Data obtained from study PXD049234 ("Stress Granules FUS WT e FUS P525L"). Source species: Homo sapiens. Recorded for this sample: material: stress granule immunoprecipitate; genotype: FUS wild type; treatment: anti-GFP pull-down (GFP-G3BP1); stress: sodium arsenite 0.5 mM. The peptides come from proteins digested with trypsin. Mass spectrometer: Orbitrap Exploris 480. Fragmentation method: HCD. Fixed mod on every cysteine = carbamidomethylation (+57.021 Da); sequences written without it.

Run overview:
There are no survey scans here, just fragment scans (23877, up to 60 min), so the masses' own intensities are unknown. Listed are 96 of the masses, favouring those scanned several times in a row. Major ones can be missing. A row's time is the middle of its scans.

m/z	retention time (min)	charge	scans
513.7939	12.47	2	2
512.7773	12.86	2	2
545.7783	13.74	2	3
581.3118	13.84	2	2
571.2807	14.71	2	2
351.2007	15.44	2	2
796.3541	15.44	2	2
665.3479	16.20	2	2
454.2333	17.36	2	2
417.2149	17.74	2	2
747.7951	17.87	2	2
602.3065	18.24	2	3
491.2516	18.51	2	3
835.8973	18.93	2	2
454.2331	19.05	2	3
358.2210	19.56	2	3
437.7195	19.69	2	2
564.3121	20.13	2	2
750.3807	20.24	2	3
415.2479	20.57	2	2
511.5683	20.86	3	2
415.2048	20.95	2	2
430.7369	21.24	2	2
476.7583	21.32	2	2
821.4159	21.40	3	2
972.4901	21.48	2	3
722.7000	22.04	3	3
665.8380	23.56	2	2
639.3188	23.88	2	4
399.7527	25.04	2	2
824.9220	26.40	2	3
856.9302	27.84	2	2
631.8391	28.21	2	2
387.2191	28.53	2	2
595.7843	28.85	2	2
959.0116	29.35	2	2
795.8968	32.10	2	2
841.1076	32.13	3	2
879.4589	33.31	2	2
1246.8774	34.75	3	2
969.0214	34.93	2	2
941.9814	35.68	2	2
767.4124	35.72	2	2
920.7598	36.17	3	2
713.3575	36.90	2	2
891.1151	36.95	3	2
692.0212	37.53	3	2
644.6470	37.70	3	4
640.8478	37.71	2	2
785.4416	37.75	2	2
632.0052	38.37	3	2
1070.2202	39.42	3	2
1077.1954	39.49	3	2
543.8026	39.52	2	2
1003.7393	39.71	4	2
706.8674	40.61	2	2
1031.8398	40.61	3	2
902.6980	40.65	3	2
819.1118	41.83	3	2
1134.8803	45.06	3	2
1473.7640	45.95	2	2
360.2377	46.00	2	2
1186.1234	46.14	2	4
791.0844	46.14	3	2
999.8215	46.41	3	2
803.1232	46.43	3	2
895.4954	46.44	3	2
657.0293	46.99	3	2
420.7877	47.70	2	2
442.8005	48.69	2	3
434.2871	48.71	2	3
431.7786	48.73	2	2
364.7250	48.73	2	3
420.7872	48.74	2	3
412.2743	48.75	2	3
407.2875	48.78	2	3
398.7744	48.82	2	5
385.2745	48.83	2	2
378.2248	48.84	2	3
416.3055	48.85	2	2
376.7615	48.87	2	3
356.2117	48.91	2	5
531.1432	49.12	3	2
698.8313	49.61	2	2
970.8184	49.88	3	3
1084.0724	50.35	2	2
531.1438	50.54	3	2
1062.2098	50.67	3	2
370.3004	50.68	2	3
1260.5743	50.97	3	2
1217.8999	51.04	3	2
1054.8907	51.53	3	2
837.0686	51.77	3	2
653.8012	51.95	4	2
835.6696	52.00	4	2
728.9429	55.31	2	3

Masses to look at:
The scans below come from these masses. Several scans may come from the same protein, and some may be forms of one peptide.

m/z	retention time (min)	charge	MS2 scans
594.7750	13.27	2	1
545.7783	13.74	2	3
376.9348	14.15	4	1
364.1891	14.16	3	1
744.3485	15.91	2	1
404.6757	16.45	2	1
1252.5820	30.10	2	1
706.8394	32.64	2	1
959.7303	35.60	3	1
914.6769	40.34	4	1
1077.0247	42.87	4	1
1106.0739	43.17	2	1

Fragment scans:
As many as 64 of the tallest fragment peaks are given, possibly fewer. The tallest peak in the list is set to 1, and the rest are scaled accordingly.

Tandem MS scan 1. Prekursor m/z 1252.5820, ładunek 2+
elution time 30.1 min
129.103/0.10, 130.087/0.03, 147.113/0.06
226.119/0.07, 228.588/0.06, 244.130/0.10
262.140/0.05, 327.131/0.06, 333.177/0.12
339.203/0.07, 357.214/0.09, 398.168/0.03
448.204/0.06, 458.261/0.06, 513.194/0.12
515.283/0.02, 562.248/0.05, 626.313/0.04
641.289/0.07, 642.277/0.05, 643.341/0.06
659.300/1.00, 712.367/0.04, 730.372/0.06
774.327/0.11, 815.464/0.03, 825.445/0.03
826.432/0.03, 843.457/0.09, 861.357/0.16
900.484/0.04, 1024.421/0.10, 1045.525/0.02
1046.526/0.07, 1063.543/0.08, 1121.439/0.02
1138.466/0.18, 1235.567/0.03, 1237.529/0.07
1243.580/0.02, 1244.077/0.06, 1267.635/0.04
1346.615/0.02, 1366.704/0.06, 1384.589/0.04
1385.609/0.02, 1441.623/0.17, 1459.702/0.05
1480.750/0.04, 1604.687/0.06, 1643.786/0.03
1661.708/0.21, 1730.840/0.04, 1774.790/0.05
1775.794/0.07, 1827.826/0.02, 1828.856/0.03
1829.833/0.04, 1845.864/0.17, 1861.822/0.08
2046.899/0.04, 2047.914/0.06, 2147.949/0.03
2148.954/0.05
Assignments:
  147.113 y1
  262.140 y2
  333.177 y3
  448.204 y4
  562.248 y5
  659.300 y6
  774.327 y7
  861.357 y8
  1024.421 y9
  1138.466 y10
  1237.529 y11
  1441.623 y13
  1604.687 y14
  1661.708 y15
  1774.790 y16
  1861.822 y17
  2046.899 y19
  2147.949 y20
  244.130 b2
  357.214 b3
  458.261 b4
  515.283 b5
  643.341 b6
  730.372 b7
  843.457 b8
  900.484 b9
  1063.543 b10
  1267.635 b12
  1366.704 b13
  1480.750 b14
  1730.840 b16
  1845.864 b17
  129.103 y1-H2O
  130.087 y1-NH3
  641.289 y6-H2O
  642.277 y6-NH3
  1121.439 y10-NH3
  226.119 b2-H2O
  339.203 b3-H2O
  626.313 b6-NH3
  712.367 b7-H2O
  825.445 b8-H2O
  826.432 b8-NH3
  1045.525 b10-H2O
  815.464 a8
  1243.580 parent-H2O^2+
  1244.077 parent-NH3^2+
  327.131 int(DPN)
  398.168 int(PNDA)
  513.194 int(PNDAD)
  1775.794 y16 isotope
  2047.914 y19 isotope
  2148.954 y20 isotope
Possible identities:
1. DKITGQSLGYGFVNYSDPNDADK	0.99
Source protein: ELAV-like protein 3 (ELAVL3, Q14576)

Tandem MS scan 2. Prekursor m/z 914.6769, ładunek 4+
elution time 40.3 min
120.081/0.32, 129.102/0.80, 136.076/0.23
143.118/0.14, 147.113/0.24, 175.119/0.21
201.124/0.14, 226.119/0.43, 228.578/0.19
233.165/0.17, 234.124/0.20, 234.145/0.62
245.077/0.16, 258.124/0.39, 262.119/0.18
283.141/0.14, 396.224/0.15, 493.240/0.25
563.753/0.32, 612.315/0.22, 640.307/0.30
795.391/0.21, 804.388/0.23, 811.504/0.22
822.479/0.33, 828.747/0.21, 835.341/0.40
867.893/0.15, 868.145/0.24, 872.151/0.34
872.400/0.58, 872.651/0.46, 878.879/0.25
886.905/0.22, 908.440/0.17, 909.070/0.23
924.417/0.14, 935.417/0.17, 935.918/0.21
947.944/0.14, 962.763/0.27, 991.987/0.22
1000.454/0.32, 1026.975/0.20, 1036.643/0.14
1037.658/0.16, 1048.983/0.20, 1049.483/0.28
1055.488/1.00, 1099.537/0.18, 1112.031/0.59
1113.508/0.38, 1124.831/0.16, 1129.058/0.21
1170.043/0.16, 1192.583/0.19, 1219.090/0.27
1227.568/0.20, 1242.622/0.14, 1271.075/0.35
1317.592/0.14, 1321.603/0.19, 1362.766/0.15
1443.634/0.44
Assignments:
  147.113 y1
  234.145 y2
  835.341 y7
  563.753 y9^2+
  878.879 y14^2+
  935.417 y15^2+
  1048.983 y17^2+
  1113.508 y18^2+
  1170.043 y19^2+
  1227.568 y20^2+
  1271.075 y21^2+
  1321.603 y22^2+
  924.417 y23^3+
  1443.634 y24^2+
  962.763 y24^3+
  1000.454 y25^3+
  1049.483 y26^3+
  872.151 y29^4+
  396.224 b4
  1317.592 b12
  129.102 y1-H2O
  493.240 b5-NH3
  640.307 b6-NH3
  143.118 a2
  283.141 int(GPQ)
  120.081 immonium F
  136.076 immonium Y
  872.400 y29^4+ isotope
  872.651 y29^4+ 2nd isotope
  935.918 y15^2+ isotope
Possible identities:
1. LGPQNFIDETSDIENLLKEEEDYKEENNDSK	0.99
Source protein: Ribosome biogenesis protein BMS1 homolog (BMS1, Q14692)

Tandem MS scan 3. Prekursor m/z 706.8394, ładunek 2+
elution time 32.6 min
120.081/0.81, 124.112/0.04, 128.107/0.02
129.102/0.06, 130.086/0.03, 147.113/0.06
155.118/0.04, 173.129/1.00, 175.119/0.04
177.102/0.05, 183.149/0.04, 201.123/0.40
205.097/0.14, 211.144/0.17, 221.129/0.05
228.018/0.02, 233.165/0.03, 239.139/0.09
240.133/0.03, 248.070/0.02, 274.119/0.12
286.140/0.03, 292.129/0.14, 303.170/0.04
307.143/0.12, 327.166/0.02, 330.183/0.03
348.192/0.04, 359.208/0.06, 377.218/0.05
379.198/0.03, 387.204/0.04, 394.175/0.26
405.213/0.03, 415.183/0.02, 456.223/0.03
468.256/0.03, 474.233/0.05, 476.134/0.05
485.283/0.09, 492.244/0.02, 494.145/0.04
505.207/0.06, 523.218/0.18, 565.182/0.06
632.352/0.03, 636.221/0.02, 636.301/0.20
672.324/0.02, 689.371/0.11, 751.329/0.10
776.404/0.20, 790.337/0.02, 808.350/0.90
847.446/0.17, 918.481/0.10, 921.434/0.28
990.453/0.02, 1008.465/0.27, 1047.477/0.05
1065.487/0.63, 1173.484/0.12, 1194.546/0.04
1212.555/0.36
Assignments:
  147.113 y1
  307.143 y2
  394.175 y3
  523.218 y4
  636.301 y5
  751.329 y6
  808.350 y7
  921.434 y8
  1008.465 y9
  1065.487 y10
  1212.555 y11
  201.123 b2
  348.192 b3
  405.213 b4
  492.244 b5
  129.102 y1-H2O
  130.086 y1-NH3
  505.207 y4-H2O
  790.337 y7-H2O
  990.453 y9-H2O
  1047.477 y10-H2O
  1194.546 y11-H2O
  330.183 b3-H2O
  387.204 b4-H2O
  474.233 b5-H2O
  173.129 a2
  377.218 a4
  177.102 int(FG-CO)
  205.097 int(FG)
  248.070 int(SC)
  274.119 int(FGS-H2O)
  286.140 int(IGD)
  292.129 int(FGS)
  415.183 int(GDIE)
  120.081 immonium F
Possible identities:
1. SLFGSIGDIESCK	0.99
Source protein: ELAV-like protein 3 (ELAVL3, Q14576)

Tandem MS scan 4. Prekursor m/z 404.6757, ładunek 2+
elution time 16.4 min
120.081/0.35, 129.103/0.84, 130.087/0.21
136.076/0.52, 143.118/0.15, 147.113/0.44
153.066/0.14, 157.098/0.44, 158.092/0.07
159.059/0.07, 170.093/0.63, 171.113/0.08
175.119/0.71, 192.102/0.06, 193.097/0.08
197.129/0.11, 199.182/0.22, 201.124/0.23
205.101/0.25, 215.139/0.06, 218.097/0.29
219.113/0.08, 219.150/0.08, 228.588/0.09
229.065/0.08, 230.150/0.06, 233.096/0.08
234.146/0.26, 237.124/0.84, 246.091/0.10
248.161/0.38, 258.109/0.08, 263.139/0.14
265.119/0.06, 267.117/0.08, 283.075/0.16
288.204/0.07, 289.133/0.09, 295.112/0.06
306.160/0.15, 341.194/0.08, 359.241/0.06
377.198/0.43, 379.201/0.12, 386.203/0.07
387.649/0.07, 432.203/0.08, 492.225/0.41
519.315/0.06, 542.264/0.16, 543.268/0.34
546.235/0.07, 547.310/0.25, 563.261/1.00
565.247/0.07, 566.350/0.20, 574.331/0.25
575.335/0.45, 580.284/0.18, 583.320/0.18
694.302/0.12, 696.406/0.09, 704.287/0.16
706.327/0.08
Assignments:
  175.119 y1
  306.160 y2
  377.198 y3
  492.225 y4
  563.261 y5
  694.302 y6
  246.091 b2
  158.092 y1-NH3
  546.235 y5-NH3
  229.065 b2-NH3
  218.097 a2
  289.133 a3
  258.109 int(ADA)
Possible identities:
1. NMADAMR	0.99
Source protein: ATP-citrate synthase (ACLY, P53396)

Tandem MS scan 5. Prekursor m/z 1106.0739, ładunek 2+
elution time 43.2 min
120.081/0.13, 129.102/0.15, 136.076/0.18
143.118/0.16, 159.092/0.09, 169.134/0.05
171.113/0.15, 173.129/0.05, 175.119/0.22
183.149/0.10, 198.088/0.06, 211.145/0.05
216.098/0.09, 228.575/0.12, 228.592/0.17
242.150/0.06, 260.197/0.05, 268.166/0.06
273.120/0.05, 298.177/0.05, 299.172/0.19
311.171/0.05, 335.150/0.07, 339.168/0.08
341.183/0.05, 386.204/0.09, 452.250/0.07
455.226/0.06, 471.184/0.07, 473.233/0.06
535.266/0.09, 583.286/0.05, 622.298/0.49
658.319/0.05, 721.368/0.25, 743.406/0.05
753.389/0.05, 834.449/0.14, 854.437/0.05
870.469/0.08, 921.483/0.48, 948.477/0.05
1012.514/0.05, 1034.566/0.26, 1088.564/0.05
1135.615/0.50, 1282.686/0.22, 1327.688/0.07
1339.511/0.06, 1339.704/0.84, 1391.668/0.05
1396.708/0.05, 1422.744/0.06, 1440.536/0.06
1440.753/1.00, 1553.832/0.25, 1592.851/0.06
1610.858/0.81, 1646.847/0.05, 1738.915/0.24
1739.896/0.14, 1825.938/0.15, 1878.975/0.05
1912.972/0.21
Assignments:
  175.119 y1
  335.150 y2
  535.266 y4
  622.298 y5
  721.368 y6
  834.449 y7
  921.483 y8
  1034.566 y9
  1135.615 y10
  1282.686 y11
  1339.704 y12
  1440.753 y13
  1553.832 y14
  1610.858 y15
  1738.915 y16
  1825.938 y17
  1912.972 y18
  171.113 b2
  299.172 b3
  386.204 b4
  473.233 b5
  658.319 b7
  1422.744 y13-H2O
  1592.851 y15-H2O
  948.477 y18-NH3^2+
  1012.514 y19-NH3^2+
  455.226 b5-H2O
  583.286 b6-H2O
  753.389 b8-H2O
  854.437 b9-H2O
  143.118 a2
  198.088 int(QS-H2O)
  216.098 int(QS)
  242.150 int(LQ)
  273.120 int(SQG)
  120.081 immonium F
Possible identities:
1. GLQSSQGLTGFTLSLVSSLCR	0.99
Source protein: Spindle and centriole-associated protein 1 (SPICE1, Q8N0Z3)

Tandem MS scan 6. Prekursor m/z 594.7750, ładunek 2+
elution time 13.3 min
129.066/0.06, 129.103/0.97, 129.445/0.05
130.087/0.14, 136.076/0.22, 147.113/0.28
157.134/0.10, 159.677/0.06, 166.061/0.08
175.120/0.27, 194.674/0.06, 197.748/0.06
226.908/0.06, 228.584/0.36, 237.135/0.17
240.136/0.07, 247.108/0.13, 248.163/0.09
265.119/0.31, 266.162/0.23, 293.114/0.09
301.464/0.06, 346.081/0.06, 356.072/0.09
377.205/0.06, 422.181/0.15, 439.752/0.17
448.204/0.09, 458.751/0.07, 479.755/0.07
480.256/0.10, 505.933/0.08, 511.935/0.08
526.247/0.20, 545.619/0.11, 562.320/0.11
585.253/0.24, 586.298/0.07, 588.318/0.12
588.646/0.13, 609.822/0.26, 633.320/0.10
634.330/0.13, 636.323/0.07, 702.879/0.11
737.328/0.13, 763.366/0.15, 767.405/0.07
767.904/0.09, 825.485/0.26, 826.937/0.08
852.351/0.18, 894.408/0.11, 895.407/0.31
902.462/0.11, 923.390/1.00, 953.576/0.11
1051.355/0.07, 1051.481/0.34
Assignments:
  175.120 y1
  422.181 y3
  737.328 y6
  852.351 y7
  923.390 y8
  1051.481 y9
  526.247 y9^2+
  266.162 b2
  634.330 b6-H2O
Possible identities:
1. HKADSLDCSR	0.99
Source protein: Ribosome biogenesis protein BMS1 homolog (BMS1, Q14692)

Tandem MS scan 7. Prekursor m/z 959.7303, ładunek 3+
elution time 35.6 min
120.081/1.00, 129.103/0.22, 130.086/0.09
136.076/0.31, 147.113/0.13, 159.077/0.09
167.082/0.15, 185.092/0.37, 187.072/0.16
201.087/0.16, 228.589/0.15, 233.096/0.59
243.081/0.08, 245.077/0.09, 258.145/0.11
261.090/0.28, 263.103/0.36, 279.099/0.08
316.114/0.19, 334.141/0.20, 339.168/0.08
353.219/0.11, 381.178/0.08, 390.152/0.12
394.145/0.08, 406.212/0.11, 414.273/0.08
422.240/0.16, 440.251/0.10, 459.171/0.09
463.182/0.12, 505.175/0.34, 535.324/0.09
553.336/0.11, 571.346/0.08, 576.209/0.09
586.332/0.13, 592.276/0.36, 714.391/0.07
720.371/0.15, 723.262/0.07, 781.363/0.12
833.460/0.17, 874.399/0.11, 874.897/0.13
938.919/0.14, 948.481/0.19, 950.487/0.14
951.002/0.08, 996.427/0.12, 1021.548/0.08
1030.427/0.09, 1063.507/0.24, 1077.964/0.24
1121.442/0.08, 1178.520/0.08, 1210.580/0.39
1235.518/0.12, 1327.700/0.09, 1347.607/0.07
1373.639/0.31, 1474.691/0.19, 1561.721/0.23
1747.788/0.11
Assignments:
  147.113 y1
  406.212 y3
  592.276 y5
  720.371 y6
  833.460 y7
  948.481 y8
  1063.507 y9
  1210.580 y10
  1373.639 y11
  1474.691 y12
  1561.721 y13
  781.363 y13^2+
  1747.788 y15
  874.399 y15^2+
  938.919 y16^2+
  996.427 y17^2+
  1077.964 y18^2+
  1235.518 y21^2+
  261.090 b2
  723.262 b6
  129.103 y1-H2O
  130.086 y1-NH3
  258.145 y2-NH3
  243.081 b2-H2O
  390.152 b3-H2O
  505.175 b4-H2O
  576.209 b5-H2O
  233.096 a2
  159.077 int(DA-CO)
  187.072 int(DA)
  201.087 int(AE)
  245.077 int(DE)
  263.103 int(FD)
  279.099 int(YD)
  316.114 int(DAE)
  334.141 int(FDA)
  394.145 int(MFD)
  463.182 int(FDAE)
  120.081 immonium F
  136.076 immonium Y
  874.897 y15^2+ isotope
Possible identities:
1. EMFDAEYDEGESTYFDDLKGEMQK	0.99
Source protein: Ribosome biogenesis protein BMS1 homolog (BMS1, Q14692)

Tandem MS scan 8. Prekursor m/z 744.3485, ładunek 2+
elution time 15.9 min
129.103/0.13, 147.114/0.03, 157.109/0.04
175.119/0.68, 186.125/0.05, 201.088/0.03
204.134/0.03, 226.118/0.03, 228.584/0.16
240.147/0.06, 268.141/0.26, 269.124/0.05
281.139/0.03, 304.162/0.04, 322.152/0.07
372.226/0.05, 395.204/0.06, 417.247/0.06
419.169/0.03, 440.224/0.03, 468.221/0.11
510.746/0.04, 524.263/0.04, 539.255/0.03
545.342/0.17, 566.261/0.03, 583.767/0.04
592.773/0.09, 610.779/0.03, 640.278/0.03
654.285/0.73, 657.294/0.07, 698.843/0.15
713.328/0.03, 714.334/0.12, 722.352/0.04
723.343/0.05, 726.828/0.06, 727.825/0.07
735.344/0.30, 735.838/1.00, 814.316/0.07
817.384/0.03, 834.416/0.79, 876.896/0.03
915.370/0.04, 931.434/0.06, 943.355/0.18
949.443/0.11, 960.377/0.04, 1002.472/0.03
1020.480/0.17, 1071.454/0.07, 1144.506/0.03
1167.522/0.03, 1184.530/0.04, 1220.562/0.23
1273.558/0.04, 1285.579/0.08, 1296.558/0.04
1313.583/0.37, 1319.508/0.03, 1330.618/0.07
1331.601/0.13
Assignments:
  175.119 y1
  304.162 y2
  417.247 y3
  545.342 y4
  834.416 y6
  949.443 y7
  1020.480 y8
  510.746 y8^2+
  1220.562 y10
  610.779 y10^2+
  268.141 b2
  468.221 b4
  539.255 b5
  654.285 b6
  814.316 b7
  943.355 b8
  1071.454 b9
  1184.530 b10
  592.773 b10^2+
  1313.583 b11
  657.294 b11^2+
  157.109 y1-H2O
  817.384 y6-NH3
  931.434 y7-H2O
  1002.472 y8-H2O
  566.261 y9-H2O^2+
  322.152 b3-NH3
  1167.522 b10-NH3
  583.767 b10-H2O^2+
  1296.558 b11-NH3
  240.147 a2
  440.224 a4
  915.370 a8
  1285.579 a11
  735.344 parent-H2O^2+
  735.838 parent-NH3^2+
  201.088 int(AE)
Possible identities:
1. [Gln->pyro-Glu]-QRAEADCEKLER	0.99
Source protein: Rac GTPase-activating protein 1 (RACGAP1, Q9H0H5)

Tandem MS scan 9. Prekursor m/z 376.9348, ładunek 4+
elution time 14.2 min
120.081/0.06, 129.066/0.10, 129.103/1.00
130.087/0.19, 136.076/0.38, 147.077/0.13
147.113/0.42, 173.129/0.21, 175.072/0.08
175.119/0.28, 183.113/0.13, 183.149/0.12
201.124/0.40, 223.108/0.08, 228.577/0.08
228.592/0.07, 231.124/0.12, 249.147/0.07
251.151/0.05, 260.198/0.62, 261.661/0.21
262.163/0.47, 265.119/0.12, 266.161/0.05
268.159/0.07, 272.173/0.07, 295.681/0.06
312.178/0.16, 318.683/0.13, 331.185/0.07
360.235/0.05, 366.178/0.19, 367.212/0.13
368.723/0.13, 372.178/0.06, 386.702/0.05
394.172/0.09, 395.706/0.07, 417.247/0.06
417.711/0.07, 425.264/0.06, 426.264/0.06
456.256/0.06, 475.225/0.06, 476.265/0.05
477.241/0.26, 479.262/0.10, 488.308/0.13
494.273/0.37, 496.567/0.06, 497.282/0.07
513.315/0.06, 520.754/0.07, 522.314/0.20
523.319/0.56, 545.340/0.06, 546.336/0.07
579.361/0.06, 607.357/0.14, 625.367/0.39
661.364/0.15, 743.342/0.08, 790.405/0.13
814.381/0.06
Relative to scan 8, this peptide measures about 17.03 Da heavier. The peaks in common include scan 8's y1, y3 and y4.
Assignments:
  175.119 y1
  417.247 y3
  545.340 y4
  417.711 y6^2+
  475.225 y7^2+
Possible identities:
1. QRAEADCEKLER	0.90
Source protein: Rac GTPase-activating protein 1 (RACGAP1, Q9H0H5)

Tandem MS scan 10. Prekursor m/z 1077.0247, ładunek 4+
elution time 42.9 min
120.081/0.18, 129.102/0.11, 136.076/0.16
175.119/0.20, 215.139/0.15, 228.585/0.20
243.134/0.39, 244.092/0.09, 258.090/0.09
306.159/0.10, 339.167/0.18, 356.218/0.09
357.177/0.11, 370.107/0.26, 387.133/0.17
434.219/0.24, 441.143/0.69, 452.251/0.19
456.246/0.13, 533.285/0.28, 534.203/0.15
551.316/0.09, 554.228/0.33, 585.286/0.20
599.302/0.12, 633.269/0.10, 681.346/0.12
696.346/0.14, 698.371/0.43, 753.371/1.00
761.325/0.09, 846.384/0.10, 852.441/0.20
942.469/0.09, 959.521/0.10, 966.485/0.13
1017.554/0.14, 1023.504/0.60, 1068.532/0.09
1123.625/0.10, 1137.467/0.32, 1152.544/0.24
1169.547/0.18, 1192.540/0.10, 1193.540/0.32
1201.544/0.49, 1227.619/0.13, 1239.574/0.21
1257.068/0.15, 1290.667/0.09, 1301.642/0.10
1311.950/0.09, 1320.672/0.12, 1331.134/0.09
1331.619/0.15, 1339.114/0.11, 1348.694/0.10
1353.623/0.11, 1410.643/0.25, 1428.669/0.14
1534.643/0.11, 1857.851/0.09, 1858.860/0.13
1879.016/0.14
Assignments:
  175.119 y1
  306.159 y2
  434.219 y3
  533.285 y4
  696.346 y5
  753.371 y6
  852.441 y7
  966.485 y8
  1023.504 y9
  1152.544 y10
  1239.574 y11
  1353.623 y12
  1410.643 y13
  243.134 b2
  356.218 b3
  599.302 b5
  698.371 b6
  1227.619 y23-NH3^2+
  681.346 b6-NH3
  215.139 a2
  244.092 int(EN)
  258.090 int(PC)
  339.167 int(IEN-H2O)
  357.177 int(IEN)
  387.133 int(PCE)
  456.246 int(IENV)
  534.203 int(PCEF)
  633.269 int(PCEFV)
  761.325 int(PCEFVQ)
  120.081 immonium F
  136.076 immonium Y
Possible identities:
1. IEIENVPCEFVQNFDPHYPIILGGLGNSEGNVGYVQMR	0.90
Source protein: Ribosome biogenesis protein BMS1 homolog (BMS1, Q14692)

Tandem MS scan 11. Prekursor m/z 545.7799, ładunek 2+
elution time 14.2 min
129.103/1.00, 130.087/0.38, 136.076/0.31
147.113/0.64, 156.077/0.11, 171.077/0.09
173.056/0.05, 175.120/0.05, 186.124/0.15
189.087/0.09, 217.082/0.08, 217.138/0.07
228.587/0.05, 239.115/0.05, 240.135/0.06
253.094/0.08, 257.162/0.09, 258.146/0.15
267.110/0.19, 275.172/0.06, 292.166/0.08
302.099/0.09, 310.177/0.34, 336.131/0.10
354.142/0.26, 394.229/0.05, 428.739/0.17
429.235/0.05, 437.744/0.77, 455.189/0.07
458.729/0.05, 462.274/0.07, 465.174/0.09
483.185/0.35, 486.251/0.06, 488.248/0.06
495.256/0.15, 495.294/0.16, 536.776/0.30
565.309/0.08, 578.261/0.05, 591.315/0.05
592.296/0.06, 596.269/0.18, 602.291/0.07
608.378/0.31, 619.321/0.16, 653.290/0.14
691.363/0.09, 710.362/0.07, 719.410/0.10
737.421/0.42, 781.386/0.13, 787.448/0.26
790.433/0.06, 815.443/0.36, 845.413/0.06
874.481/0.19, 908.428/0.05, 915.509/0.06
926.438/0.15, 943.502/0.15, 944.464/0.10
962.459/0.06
Assignments:
  147.113 y1
  310.177 y2
  495.294 y4
  608.378 y5
  737.421 y6
  874.481 y7
  437.744 y7^2+
  495.256 y8^2+
  217.082 b2
  354.142 b3
  483.185 b4
  596.269 b5
  653.290 b6
  781.386 b7
  129.103 y1-H2O
  130.087 y1-NH3
  292.166 y2-H2O
  719.410 y6-H2O
  428.739 y7-H2O^2+
  429.235 y7-NH3^2+
  486.251 y8-H2O^2+
  336.131 b3-H2O
  465.174 b4-H2O
  578.261 b5-H2O
  926.438 b8-H2O
  189.087 a2
  455.189 a4
  536.776 parent-H2O^2+
  186.124 int(GK)
  239.115 int(HE-CO)
  253.094 int(DH)
  267.110 int(HE)
  462.274 int(LGKY)
  136.076 immonium Y
Possible identities:
1. TDHELGKYK	0.99
Source protein: Rac GTPase-activating protein 1 (RACGAP1, Q9H0H5)

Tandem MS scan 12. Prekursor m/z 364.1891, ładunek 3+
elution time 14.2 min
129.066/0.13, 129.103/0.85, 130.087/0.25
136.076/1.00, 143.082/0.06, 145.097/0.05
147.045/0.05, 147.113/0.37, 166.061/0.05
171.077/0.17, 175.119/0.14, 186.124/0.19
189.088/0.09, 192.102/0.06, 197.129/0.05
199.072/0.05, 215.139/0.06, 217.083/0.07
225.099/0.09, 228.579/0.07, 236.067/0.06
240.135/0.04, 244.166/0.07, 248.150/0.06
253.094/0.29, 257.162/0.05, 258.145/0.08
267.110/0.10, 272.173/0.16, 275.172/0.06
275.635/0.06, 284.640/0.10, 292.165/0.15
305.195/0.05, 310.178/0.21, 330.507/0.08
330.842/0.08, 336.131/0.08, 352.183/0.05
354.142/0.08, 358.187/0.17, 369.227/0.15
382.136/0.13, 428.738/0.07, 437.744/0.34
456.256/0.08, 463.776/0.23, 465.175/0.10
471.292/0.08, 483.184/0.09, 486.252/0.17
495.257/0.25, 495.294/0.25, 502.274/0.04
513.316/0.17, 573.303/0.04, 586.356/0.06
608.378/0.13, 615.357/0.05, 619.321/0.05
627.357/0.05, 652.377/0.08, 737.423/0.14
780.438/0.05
The same neutral mass as scan 11, in a different charge state and at about the same time. Shared peaks include scan 11's b4, y1, y2, y4, y5, y6, y7^2+ and y8^2+.
Assignments:
  147.113 y1
  310.178 y2
  495.294 y4
  248.150 y4^2+
  608.378 y5
  737.423 y6
  437.744 y7^2+
  495.257 y8^2+
  330.507 y8^3+
  217.083 b2
  354.142 b3
  483.184 b4
  129.103 y1-H2O
  130.087 y1-NH3
  292.165 y2-H2O
  428.738 y7-H2O^2+
  486.252 y8-H2O^2+
  199.072 b2-H2O
  336.131 b3-H2O
  465.175 b4-H2O
  189.088 a2
  358.187 parent-H2O^3+
  186.124 int(GK)
  225.099 int(DH-CO)
  253.094 int(DH)
  267.110 int(HE)
  382.136 int(DHE)
  136.076 immonium Y
  330.842 y8^3+ isotope
Possible identities:
1. TDHELGKYK	0.99
Source protein: Rac GTPase-activating protein 1 (RACGAP1, Q9H0H5)

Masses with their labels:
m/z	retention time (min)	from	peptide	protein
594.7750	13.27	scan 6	HKADSLDCSR	BMS1
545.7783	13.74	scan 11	TDHELGKYK	RACGAP1
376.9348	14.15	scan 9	QRAEADCEKLER	RACGAP1
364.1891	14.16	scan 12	TDHELGKYK	RACGAP1
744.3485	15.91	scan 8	[Gln->pyro-Glu]-QRAEADCEKLER	RACGAP1
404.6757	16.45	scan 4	NMADAMR	ACLY
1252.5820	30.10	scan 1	DKITGQSLGYGFVNYSDPNDADK	ELAVL3
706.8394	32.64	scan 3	SLFGSIGDIESCK	ELAVL3
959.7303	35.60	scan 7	EMFDAEYDEGESTYFDDLKGEMQK	BMS1
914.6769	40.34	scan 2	LGPQNFIDETSDIENLLKEEEDYKEENNDSK	BMS1
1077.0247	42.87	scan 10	IEIENVPCEFVQNFDPHYPIILGGLGNSEGNVGYVQMR	BMS1
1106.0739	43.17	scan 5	GLQSSQGLTGFTLSLVSSLCR	SPICE1

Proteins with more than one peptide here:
- Scans 1 and 3: 2 peptides of ELAV-like protein 3 (ELAVL3, Q14576). These scans cover residues 57-69 and 73-95 of its 367 residues.
- Scans 2, 6, 7 and 10: 4 peptides of Ribosome biogenesis protein BMS1 homolog (BMS1, Q14692). These scans cover residues 629-659, 727-736, 834-857 and 888-925 of its 1282 residues.
- Scans 8, 9, 11 and 12: 2 peptides of Rac GTPase-activating protein 1 (RACGAP1, Q9H0H5). These scans cover residues 47-55 and 87-98 of its 632 residues.